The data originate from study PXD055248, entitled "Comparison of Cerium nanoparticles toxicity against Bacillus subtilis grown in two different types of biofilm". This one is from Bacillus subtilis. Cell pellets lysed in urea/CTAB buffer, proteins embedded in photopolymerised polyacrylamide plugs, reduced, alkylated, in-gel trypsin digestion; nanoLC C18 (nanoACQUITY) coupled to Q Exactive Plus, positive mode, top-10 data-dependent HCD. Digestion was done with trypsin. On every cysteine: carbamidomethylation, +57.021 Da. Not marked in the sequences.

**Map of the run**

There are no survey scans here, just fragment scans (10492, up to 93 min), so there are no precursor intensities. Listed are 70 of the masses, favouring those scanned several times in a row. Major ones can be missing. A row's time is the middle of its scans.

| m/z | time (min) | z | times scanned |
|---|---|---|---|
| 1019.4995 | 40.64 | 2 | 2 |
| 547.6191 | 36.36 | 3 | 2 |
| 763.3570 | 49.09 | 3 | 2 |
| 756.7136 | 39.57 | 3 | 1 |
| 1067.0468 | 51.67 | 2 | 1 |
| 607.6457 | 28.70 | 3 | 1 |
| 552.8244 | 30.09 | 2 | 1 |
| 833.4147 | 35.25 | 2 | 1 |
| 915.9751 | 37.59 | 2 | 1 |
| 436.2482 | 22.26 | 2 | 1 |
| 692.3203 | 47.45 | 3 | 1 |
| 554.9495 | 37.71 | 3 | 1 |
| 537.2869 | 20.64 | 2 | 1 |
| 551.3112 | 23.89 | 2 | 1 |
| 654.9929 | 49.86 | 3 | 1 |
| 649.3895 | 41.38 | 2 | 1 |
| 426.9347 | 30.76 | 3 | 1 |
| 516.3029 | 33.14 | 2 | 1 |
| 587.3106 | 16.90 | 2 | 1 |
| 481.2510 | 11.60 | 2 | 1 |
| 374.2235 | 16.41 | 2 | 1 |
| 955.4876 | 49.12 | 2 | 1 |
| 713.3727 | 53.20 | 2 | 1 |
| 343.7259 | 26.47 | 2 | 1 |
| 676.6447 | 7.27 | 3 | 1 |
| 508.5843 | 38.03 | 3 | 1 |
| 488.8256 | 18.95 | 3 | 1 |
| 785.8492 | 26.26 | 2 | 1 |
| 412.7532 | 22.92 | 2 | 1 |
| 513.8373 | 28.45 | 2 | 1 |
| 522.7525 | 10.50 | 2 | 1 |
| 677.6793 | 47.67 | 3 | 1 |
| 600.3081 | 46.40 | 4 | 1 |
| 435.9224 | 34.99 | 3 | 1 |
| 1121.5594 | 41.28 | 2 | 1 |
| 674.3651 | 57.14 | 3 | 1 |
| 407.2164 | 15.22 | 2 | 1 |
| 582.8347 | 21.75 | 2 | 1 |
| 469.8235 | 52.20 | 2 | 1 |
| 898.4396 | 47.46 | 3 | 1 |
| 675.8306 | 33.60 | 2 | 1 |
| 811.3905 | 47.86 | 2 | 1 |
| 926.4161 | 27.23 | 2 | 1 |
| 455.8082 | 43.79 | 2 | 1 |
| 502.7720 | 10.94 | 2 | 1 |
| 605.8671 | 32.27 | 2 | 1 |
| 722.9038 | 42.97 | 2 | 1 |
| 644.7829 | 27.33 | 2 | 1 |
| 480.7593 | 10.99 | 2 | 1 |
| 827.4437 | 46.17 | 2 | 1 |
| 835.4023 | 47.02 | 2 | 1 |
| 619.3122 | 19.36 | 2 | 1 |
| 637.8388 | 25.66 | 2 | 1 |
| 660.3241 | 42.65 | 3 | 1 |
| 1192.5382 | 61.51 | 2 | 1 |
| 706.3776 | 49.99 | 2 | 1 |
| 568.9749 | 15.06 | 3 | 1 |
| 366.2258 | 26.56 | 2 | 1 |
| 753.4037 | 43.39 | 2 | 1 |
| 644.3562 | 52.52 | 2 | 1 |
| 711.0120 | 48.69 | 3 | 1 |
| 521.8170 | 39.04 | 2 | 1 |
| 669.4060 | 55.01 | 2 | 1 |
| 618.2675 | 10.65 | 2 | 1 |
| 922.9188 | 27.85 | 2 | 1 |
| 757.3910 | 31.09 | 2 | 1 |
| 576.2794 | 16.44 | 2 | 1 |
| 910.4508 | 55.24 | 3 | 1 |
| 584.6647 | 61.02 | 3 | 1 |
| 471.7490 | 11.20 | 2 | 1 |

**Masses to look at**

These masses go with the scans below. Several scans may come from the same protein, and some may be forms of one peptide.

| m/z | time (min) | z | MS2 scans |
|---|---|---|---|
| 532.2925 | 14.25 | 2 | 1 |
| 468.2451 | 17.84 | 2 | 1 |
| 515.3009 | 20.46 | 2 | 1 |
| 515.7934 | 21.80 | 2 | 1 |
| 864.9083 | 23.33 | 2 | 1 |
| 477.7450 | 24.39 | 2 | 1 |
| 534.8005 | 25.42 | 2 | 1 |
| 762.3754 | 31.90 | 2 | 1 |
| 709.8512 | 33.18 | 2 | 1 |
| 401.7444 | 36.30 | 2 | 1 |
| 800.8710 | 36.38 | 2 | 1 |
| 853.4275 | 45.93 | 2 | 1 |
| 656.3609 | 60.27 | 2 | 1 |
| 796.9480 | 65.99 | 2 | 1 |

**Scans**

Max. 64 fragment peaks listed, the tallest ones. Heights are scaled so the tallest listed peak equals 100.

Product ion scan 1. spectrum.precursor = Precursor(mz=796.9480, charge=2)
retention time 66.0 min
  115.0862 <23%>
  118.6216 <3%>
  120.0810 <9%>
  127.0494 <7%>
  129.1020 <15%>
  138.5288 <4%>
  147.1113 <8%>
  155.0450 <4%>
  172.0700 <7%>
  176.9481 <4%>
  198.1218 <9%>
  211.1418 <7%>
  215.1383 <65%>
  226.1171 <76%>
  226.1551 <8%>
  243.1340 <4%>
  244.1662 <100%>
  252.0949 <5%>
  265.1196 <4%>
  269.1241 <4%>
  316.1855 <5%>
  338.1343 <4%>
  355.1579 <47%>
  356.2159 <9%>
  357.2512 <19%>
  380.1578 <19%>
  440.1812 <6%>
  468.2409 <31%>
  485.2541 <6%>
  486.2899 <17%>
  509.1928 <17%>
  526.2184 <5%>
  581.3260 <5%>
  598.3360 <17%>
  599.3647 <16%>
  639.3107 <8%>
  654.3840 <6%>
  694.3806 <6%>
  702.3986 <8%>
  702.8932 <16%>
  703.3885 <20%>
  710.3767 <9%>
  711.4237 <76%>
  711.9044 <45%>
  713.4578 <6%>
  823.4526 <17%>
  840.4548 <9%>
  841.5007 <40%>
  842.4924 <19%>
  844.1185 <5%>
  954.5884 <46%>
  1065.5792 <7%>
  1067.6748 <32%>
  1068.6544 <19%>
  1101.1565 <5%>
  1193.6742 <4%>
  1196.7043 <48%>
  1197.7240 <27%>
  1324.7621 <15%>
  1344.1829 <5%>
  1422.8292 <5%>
Rank 1: GNPQELIELLELPK
ID confidence: very high, 99%
What each peak is: y1 (147.1113) | y2 (244.1662) | y3 (357.2512) | y4 (486.2899) | y5 (599.3647) | y7 (841.5007) | y8 (954.5884) | y9 (1067.6748) | y10 (1196.7043) | y11 (1324.7621) | y12++ (711.4237) | b2 (172.0700) | b3 (269.1241) | b5 (526.2184) | b6 (639.3107) | y1-H2O (129.1020) | y2-H2O (226.1551) | y11-NH3++ (654.3840) | y12-H2O++ (702.3986) | y12-NH3++ (702.8932) | b2-NH3 (155.0450) | b3-NH3 (252.0949) | b4-NH3 (380.1578) | b5-NH3 (509.1928) | int(PQ-CO) (198.1218) | int(LP) (211.1418) | int(EL-CO) (215.1383) | int(PQ) (226.1171) | int(EL) (243.1340) | int(PQE) (355.1579) | int(ELI) (356.2159) | int(PQEL) (468.2409) | int(PQELI) (581.3260) | y12-NH3++ 13C (703.3885)

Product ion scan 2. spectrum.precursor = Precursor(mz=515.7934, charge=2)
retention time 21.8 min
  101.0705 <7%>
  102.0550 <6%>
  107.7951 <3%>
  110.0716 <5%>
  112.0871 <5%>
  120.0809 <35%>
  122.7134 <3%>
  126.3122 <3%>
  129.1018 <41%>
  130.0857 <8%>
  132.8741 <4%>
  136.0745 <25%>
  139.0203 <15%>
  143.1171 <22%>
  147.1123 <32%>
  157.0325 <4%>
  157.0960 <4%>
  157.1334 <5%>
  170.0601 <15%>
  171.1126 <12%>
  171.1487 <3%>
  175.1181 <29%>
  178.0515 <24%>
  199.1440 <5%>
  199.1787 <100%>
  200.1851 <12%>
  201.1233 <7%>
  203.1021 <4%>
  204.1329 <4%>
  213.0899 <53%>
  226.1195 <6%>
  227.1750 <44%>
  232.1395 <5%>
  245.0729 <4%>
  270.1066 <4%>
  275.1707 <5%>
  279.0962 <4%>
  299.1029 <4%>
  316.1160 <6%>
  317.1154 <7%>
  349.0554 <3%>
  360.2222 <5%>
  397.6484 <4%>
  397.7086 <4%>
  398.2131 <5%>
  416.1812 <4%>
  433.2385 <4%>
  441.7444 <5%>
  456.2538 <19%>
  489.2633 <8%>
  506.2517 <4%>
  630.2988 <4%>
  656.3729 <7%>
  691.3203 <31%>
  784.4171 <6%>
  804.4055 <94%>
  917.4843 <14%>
Rank 1: IILSDQ[Deamidated]NVK
ID confidence: moderate, 70%
Also possible: ILLNDDTVK [very low, 30%]
What each peak is under the best match: y1 (147.1123) | y3 (360.2222) | y4 (489.2633) | y6 (691.3203) | y7 (804.4055) | y8 (917.4843) | b2 (227.1750) | y1-H2O (129.1018) | y1-NH3 (130.0857) | a2 (199.1787) | int(LS) (201.1233)

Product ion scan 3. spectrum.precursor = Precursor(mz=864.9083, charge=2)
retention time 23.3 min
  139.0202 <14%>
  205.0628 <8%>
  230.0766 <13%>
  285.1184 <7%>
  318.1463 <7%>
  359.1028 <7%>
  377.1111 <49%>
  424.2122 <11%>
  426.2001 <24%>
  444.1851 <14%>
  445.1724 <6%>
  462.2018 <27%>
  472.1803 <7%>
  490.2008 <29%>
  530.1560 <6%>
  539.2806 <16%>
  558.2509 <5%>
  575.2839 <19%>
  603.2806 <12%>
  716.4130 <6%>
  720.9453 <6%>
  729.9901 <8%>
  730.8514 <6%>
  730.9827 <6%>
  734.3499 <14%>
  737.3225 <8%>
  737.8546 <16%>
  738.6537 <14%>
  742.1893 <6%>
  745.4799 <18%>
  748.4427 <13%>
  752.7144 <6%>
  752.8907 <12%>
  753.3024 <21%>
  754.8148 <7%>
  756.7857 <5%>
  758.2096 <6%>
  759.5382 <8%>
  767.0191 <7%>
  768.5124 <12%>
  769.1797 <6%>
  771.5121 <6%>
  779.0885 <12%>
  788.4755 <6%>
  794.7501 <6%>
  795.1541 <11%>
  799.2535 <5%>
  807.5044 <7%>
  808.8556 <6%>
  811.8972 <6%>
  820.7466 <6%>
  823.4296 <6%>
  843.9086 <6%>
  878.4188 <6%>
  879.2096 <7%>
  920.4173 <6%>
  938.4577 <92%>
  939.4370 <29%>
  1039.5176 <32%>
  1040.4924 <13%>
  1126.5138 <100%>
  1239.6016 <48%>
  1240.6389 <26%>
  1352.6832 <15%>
Rank 1: GDGM[Oxidation]IISTPTGSTAYNK
ID confidence: high, 90%
What each peak is: y3 (424.2122) | y9 (938.4577) | y10 (1039.5176) | y12 (1239.6016) | y13 (1352.6832) | b3 (230.0766) | b4 (377.1111) | b5 (490.2008) | b6 (603.2806) | b4-H2O (359.1028) | b5-CH4SO (426.2001) | b5-H2O (472.1803) | b6-CH4SO (539.2806) | a5 (462.2018) | a6 (575.2839) | int(GM[Oxidation]I) (318.1463)

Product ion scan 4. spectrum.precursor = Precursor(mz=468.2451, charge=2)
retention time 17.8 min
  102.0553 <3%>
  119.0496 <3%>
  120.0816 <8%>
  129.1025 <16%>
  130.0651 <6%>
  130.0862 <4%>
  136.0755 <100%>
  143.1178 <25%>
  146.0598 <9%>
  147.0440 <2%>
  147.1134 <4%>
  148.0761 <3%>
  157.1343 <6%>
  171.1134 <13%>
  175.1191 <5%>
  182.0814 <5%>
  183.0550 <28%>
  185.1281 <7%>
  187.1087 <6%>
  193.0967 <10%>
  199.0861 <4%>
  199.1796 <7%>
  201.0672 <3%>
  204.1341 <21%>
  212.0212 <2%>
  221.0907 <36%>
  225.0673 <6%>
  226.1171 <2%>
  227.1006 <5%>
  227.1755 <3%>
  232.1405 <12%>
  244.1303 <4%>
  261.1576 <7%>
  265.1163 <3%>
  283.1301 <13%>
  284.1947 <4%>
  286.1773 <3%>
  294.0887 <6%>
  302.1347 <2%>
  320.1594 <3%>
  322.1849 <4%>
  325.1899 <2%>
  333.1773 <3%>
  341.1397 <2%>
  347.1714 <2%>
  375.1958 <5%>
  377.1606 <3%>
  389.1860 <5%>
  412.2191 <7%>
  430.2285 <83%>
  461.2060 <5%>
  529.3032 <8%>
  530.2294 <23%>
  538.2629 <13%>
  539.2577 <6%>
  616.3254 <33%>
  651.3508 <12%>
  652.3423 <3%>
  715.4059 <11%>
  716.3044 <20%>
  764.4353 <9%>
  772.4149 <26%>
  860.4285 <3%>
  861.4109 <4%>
Rank 1: YGVSVPEGK
ID confidence: very high, 99%
What each peak is: y1 (147.1134) | y2 (204.1341) | y3 (333.1773) | y4 (430.2285) | y5 (529.3032) | y6 (616.3254) | y7 (715.4059) | y8 (772.4149) | b2 (221.0907) | b3 (320.1594) | y1-H2O (129.1025) | y1-NH3 (130.0862) | y2-NH3 (187.1087) | y4-H2O (412.2191) | b4-H2O (389.1860) | a2 (193.0967) | int(GVS-H2O) (226.1171) | int(PE) (227.1006) | int(GVS) (244.1303) | int(VSV) (286.1773) | Imm-E (102.0553) | Imm-Y (136.0755)

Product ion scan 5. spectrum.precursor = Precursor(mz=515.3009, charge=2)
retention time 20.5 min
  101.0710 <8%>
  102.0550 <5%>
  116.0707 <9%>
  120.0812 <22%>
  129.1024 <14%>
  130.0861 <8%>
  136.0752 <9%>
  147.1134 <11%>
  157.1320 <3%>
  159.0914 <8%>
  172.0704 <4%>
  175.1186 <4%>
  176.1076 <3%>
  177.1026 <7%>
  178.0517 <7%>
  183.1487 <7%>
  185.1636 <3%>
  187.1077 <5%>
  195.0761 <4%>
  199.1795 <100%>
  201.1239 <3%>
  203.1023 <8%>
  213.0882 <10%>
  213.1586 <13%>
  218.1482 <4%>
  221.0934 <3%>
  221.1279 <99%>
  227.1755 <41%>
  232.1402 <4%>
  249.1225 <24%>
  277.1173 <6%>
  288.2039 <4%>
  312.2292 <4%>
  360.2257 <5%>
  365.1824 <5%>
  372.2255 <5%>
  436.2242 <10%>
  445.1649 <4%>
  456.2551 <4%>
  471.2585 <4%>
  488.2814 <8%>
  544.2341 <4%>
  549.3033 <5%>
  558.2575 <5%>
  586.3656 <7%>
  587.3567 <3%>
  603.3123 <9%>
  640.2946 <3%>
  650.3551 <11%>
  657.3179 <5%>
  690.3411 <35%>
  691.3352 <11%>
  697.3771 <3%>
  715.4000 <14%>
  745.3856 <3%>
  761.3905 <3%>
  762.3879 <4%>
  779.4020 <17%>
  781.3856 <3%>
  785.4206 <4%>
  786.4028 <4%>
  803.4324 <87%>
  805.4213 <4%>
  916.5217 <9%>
Rank 1: IILSDQNVK
ID confidence: very high, 99%
What each peak is: y1 (147.1134) | y3 (360.2257) | y4 (488.2814) | y5 (603.3123) | y6 (690.3411) | y7 (803.4324) | y8 (916.5217) | b2 (227.1755) | y1-H2O (129.1024) | y1-NH3 (130.0861) | y4-NH3 (471.2585) | y7-H2O (785.4206) | y7-NH3 (786.4028) | a2 (199.1795) | int(LS) (201.1239) | Imm-Q (101.0710)

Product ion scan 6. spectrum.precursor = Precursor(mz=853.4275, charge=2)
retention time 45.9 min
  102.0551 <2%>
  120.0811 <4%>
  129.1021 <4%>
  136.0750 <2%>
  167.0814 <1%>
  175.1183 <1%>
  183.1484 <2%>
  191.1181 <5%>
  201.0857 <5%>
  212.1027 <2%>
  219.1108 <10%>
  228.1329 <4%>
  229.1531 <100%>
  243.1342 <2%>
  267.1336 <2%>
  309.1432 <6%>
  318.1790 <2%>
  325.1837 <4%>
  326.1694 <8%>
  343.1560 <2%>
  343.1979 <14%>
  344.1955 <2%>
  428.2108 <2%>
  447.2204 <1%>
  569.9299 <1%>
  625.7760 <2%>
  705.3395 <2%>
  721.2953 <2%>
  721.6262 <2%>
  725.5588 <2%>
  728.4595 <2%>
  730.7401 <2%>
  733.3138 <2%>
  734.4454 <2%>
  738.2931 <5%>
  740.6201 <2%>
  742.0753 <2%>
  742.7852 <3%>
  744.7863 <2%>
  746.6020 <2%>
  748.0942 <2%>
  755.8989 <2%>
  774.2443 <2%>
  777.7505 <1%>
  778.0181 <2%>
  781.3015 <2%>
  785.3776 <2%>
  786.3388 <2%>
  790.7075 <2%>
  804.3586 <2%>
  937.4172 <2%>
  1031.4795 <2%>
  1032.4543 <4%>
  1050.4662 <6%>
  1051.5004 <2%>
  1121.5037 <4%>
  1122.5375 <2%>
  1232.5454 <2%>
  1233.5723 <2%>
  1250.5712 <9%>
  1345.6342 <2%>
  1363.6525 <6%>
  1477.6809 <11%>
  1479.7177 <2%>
Rank 1: AFVEKDCSIAEINPL
ID confidence: very high, 99%
What each peak is: y2 (229.1531) | y3 (343.1979) | b2 (219.1108) | b3 (318.1790) | b4 (447.2204) | b8 (937.4172) | b9 (1050.4662) | b10 (1121.5037) | b11 (1250.5712) | b11++ (625.7760) | b12 (1363.6525) | b13 (1477.6809) | y3-H2O (325.1837) | y3-NH3 (326.1694) | b9-H2O (1032.4543) | b11-H2O (1232.5454) | b12-H2O (1345.6342) | a2 (191.1181) | int(AE) (201.0857) | int(NP) (212.1027) | int(IN) (228.1329) | int(EI) (243.1342) | int(AEIN) (428.2108) | Imm-E (102.0551) | Imm-F (120.0811)

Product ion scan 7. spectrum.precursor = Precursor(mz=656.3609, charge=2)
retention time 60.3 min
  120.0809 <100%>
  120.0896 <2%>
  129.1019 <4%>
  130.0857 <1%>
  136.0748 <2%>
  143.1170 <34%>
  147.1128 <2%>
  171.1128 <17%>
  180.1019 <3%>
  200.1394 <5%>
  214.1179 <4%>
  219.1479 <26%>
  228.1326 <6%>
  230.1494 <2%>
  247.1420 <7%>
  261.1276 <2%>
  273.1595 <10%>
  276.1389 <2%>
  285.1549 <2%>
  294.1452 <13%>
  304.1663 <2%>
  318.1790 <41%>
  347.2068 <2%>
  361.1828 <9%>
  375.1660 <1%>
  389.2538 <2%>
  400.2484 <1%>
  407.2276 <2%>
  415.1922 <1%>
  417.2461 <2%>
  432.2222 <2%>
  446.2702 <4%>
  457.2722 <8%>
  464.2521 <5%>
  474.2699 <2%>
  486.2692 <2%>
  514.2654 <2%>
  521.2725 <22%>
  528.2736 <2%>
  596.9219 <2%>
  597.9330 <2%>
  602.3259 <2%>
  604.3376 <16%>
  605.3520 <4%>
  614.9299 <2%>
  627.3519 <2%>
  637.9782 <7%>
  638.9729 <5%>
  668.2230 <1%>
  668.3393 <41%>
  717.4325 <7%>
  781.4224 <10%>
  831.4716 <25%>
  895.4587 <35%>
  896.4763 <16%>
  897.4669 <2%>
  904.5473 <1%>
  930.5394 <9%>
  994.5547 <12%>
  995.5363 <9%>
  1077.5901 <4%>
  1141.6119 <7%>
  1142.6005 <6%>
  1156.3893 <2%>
Rank 1: GIFVNIFGGIM[Oxidation]K
ID confidence: very high, 99%
What each peak is: y1 (147.1128) | y2 (294.1452) | y3 (407.2276) | y4 (464.2521) | y5 (521.2725) | y6 (668.3393) | y7 (781.4224) | y8 (895.4587) | y9 (994.5547) | y10 (1141.6119) | b2 (171.1128) | b3 (318.1790) | b4 (417.2461) | y1-H2O (129.1019) | y1-NH3 (130.0857) | y2-CH4SO (230.1494) | y5-CH4SO (457.2722) | y6-CH4SO (604.3376) | y8-CH4SO (831.4716) | y9-CH4SO (930.5394) | b5-NH3 (514.2654) | b6-NH3 (627.3519) | a2 (143.1170) | a4 (389.2538) | int(NI-CO) (200.1394) | int(VN) (214.1179) | int(FV-CO) (219.1479) | int(NI) (228.1326) | int(FV) (247.1420) | int(FVN) (361.1828) | int(GGIM[Oxidation]) (375.1660) | int(NIFG) (432.2222) | int(IFVN) (474.2699) | Imm-F (120.0809)

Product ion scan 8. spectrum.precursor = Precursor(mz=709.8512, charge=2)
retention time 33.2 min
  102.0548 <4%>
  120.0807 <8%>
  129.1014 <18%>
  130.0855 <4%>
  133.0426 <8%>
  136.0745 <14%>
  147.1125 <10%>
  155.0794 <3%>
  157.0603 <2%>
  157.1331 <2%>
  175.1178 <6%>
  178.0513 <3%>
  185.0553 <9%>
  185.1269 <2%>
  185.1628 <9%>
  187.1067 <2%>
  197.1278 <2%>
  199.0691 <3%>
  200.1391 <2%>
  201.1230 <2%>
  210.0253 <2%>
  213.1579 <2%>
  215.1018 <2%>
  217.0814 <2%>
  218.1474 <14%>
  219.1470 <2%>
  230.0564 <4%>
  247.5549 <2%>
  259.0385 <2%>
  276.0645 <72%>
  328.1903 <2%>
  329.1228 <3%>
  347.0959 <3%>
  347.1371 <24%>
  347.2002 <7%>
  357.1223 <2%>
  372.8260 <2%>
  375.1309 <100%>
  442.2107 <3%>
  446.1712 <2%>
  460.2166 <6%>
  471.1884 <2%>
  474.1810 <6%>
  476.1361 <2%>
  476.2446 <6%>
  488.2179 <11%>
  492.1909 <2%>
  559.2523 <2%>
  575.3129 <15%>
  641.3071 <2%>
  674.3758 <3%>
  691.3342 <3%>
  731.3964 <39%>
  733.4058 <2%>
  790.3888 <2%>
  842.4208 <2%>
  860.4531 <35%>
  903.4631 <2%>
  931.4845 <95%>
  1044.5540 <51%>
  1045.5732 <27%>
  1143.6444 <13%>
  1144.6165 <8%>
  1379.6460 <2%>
Rank 1: CDVIAEGVVEATR
ID confidence: very high, 99%
What each peak is: y1 (175.1178) | y3 (347.2002) | y4 (476.2446) | y5 (575.3129) | y6 (674.3758) | y7 (731.3964) | y8 (860.4531) | y9 (931.4845) | y10 (1044.5540) | y11 (1143.6444) | b2 (276.0645) | b3 (375.1309) | b4 (488.2179) | b5 (559.2523) | y8-H2O (842.4208) | b3-H2O (357.1223) | a1 (133.0426) | a3 (347.1371) | int(IA-CO) (157.1331) | int(IA) (185.1269) | int(VI-CO) (185.1628) | int(DV-CO) (187.1067) | int(VI) (213.1579) | int(DV) (215.1018) | Imm-E (102.0548)

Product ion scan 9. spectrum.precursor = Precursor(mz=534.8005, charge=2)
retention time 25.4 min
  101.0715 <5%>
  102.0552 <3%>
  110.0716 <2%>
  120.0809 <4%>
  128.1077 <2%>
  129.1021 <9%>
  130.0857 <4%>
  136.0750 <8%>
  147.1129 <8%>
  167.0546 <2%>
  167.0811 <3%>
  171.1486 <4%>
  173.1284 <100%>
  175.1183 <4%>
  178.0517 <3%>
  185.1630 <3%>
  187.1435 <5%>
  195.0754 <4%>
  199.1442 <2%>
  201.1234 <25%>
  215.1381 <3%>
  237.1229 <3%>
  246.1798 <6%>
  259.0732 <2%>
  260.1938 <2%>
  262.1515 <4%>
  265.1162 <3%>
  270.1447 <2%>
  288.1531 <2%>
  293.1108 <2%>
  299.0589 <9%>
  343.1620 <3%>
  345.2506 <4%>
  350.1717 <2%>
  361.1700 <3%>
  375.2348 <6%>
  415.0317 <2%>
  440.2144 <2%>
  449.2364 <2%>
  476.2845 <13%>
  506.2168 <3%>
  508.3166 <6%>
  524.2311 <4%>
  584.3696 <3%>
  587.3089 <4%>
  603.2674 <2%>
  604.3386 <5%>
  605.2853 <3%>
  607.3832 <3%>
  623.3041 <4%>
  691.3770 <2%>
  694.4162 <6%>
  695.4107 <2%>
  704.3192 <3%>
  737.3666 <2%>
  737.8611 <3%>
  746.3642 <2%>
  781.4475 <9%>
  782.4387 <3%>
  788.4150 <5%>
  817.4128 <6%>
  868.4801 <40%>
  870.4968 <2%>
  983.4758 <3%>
Rank 1: SLSSSVYVVK
ID confidence: very high, 99%
What each peak is: y1 (147.1129) | y2 (246.1798) | y3 (345.2506) | y4 (508.3166) | y5 (607.3832) | y6 (694.4162) | y7 (781.4475) | y8 (868.4801) | b2 (201.1234) | b3 (288.1531) | y1-H2O (129.1021) | y1-NH3 (130.0857) | b3-H2O (270.1447) | a2 (173.1284) | int(VV-CO) (171.1486) | int(VV) (199.1442) | int(SVY) (350.1717) | int(SSSV) (361.1700) | Imm-Y (136.0750)

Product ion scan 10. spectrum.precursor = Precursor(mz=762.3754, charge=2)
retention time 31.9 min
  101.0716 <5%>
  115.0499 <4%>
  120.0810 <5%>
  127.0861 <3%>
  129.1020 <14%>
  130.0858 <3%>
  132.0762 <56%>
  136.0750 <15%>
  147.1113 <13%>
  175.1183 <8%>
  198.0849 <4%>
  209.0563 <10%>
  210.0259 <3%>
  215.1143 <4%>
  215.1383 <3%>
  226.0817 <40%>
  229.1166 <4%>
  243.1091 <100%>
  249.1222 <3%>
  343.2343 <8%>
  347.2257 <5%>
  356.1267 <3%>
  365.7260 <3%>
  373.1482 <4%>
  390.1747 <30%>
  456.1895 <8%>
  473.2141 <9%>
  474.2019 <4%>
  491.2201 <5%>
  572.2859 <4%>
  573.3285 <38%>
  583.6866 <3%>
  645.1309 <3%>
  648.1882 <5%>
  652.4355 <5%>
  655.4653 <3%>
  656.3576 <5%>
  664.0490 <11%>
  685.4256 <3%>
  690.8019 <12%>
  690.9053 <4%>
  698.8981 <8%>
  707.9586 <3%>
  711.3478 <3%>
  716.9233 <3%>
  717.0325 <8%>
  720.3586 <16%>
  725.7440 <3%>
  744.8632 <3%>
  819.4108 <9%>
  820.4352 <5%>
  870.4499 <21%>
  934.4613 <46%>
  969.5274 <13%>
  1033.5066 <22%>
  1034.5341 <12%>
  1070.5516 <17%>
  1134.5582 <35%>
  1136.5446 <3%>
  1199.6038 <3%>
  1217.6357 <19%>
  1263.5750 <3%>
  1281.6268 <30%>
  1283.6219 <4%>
Rank 1: NQFTVDVM[Oxidation]PETVK
ID confidence: very high, 99%
What each peak is: y1 (147.1113) | y3 (347.2257) | y5 (573.3285) | y6 (720.3586) | y7 (819.4108) | y8 (934.4613) | y9 (1033.5066) | y10 (1134.5582) | y11 (1281.6268) | b2 (243.1091) | b3 (390.1747) | b4 (491.2201) | y1-H2O (129.1020) | y1-NH3 (130.0858) | y6-CH4SO (656.3576) | y8-CH4SO (870.4499) | y11-CH4SO (1217.6357) | b2-NH3 (226.0817) | b3-NH3 (373.1482) | b4-H2O (473.2141) | b4-NH3 (474.2019) | b5-H2O (572.2859) | a2 (215.1143) | int(FT) (249.1222) | Imm-Q (101.0716) | Imm-F (120.0810)

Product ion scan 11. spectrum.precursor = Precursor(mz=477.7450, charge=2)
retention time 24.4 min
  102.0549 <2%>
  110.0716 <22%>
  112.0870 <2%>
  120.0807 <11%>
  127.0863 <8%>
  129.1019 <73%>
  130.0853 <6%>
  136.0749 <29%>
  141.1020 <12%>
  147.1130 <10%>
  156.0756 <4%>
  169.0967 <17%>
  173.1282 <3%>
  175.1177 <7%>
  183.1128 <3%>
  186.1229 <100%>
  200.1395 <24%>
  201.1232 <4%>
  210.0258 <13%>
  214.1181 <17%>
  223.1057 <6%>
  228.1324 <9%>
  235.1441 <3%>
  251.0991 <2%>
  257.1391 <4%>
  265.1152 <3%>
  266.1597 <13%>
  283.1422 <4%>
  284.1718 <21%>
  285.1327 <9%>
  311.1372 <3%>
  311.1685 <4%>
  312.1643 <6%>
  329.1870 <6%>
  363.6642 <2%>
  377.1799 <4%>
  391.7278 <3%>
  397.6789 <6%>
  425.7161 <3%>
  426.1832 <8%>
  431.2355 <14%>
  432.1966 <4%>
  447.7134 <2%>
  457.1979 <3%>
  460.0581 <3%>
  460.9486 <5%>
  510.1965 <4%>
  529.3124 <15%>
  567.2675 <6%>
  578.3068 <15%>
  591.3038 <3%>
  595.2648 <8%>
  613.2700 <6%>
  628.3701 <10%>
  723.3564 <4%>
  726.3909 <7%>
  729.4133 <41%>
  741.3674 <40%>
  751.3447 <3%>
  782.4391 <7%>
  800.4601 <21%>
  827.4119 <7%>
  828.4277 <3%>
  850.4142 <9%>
Rank 1: NVYFFHK
ID confidence: very high, 99%
What each peak is: y1 (147.1130) | y2 (284.1718) | y3 (431.2355) | y4 (578.3068) | y5 (741.3674) | b2 (214.1181) | b3 (377.1799) | y1-H2O (129.1019) | y1-NH3 (130.0853) | y2-H2O (266.1597) | a2 (186.1229) | int(YFFH) (595.2648) | Imm-H (110.0716) | Imm-F (120.0807) | Imm-Y (136.0749)

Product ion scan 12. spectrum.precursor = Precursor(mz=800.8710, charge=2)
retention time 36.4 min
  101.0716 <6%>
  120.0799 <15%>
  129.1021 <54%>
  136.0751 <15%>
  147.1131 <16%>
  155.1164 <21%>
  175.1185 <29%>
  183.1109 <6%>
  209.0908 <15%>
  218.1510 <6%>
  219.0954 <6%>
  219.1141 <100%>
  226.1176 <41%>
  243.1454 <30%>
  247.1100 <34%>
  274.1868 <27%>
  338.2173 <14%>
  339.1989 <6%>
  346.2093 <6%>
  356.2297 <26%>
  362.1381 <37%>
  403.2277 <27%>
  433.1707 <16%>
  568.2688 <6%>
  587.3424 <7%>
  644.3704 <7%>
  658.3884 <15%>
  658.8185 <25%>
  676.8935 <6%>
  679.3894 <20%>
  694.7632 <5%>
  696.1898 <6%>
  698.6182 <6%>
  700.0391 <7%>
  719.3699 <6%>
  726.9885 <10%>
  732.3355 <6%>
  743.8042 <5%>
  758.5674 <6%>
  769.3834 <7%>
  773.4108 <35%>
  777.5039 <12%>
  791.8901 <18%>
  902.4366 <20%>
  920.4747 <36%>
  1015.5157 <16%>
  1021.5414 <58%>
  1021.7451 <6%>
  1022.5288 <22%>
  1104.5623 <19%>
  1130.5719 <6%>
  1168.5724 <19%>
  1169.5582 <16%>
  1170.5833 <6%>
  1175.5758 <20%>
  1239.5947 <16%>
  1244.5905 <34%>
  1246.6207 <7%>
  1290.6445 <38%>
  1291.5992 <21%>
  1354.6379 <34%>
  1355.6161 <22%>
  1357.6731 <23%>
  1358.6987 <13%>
Rank 1: M[Oxidation]VDAM[Oxidation]TFEQIEVR
ID confidence: very high, 99%
What each peak is: y1 (175.1185) | y2 (274.1868) | y3 (403.2277) | y5 (644.3704) | y6 (773.4108) | y7 (920.4747) | y8 (1021.5414) | y9 (1168.5724) | y10 (1239.5947) | y11 (1354.6379) | b2 (247.1100) | b3 (362.1381) | b4 (433.1707) | y9-CH4SO (1104.5623) | b2-CH4SO (183.1109) | a2 (219.1141) | Imm-Q (101.0716) | Imm-F (120.0799)
Probably mixed in: NKLNDLEDALQQAK (2+, m/z 800.42): y1 (147.1131) | y2 (218.1510) | b2 (243.1454) | y3 (346.2093) | b3 (356.2297) | y6 (658.3884) | y10 (1130.5719)

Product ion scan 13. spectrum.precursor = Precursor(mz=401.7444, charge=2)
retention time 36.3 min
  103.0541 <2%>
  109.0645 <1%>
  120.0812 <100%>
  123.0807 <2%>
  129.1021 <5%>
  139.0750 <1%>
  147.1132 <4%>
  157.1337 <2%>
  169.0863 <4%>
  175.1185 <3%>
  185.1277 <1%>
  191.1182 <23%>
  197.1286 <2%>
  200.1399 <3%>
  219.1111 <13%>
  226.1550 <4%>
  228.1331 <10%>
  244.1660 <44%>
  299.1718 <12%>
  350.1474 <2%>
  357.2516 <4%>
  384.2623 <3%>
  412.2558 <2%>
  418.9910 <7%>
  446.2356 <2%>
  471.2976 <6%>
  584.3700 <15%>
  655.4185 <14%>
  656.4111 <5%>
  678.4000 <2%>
Rank 1: FAINIPK
ID confidence: very high, 99%
What each peak is: y1 (147.1132) | y2 (244.1660) | y3 (357.2516) | y4 (471.2976) | y5 (584.3700) | y6 (655.4185) | b2 (219.1111) | b4 (446.2356) | y1-H2O (129.1021) | y2-H2O (226.1550) | a2 (191.1182) | int(AI-CO) (157.1337) | int(AI) (185.1277) | int(IN-CO) (200.1399) | int(IN) (228.1331) | int(AIN) (299.1718) | int(AINI) (412.2558) | Imm-F (120.0812)

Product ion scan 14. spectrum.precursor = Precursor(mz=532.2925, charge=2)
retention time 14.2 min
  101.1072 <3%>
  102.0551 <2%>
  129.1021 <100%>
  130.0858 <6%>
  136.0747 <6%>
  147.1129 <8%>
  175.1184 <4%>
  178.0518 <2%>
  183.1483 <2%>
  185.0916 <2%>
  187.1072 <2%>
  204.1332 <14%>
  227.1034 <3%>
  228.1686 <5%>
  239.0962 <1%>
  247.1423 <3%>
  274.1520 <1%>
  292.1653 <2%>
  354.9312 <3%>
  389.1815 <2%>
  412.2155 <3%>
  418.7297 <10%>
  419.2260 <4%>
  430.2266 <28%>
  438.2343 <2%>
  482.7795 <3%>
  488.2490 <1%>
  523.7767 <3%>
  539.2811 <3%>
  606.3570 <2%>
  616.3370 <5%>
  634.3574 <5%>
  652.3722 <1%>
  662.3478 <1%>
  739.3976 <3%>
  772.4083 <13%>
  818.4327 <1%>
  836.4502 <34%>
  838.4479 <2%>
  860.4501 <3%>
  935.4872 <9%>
Against scan 4, the neutral mass is about 128.09 Da heavier. Shared peaks include that scan's y1, y2, y4, y6 and y8.
Rank 1: KYGVSVPEGK
ID confidence: very high, 99%
What each peak is: y1 (147.1129) | y2 (204.1332) | y4 (430.2266) | y6 (616.3370) | y8 (772.4083) | y9 (935.4872) | b2 (292.1653) | b6 (634.3574) | b8 (860.4501) | y1-H2O (129.1021) | y1-NH3 (130.0858) | y2-NH3 (187.1072) | y4-H2O (412.2155) | b2-H2O (274.1520) | a1 (101.1072) | a6 (606.3570) | parent-NH3++ (523.7767) | Imm-E (102.0551) | Imm-Y (136.0747)

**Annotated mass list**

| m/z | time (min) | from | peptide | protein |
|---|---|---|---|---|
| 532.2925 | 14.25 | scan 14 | KYGVSVPEGK | sucC |
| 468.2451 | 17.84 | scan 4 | YGVSVPEGK | sucC |
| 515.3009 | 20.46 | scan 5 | IILSDQNVK | sucC |
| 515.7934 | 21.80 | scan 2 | IILSDQ[Deamidated]NVK (uncertain) | sucC, if the peptide is right |
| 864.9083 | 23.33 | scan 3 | GDGM[Oxidation]IISTPTGSTAYNK | nadK2 |
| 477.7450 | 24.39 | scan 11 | NVYFFHK | nadK2 |
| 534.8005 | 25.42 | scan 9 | SLSSSVYVVK | sucC |
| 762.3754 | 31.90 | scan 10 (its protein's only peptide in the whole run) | NQFTVDVM[Oxidation]PETVK | ribE (rests on one peptide) |
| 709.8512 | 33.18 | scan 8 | CDVIAEGVVEATR | sucC |
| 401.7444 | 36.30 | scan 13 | FAINIPK | sucC |
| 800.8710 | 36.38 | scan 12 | M[Oxidation]VDAM[Oxidation]TFEQIEVR | nadK2 |
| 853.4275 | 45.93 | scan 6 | AFVEKDCSIAEINPL | sucC |
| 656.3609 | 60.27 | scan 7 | GIFVNIFGGIM[Oxidation]K | sucC |
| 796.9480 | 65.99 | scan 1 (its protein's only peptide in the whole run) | GNPQELIELLELPK | nfrA2 (rests on one peptide) |

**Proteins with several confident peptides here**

- Scans 3, 11 and 12: 3 peptides of NAD kinase 2 (nadK2, O34934). These scans cover residues 7-13, 93-105 and 152-168 of its 267 residues.
- Scans 4, 5, 6, 7, 8, 9, 13 and 14: 8 peptides of Succinate--CoA ligase [ADP-forming] subunit beta (sucC, P80886). These scans cover residues 14-23, 37-46, 165-171, 187-201 and 304-337 of its 385 residues. Scan 2 may belong here too.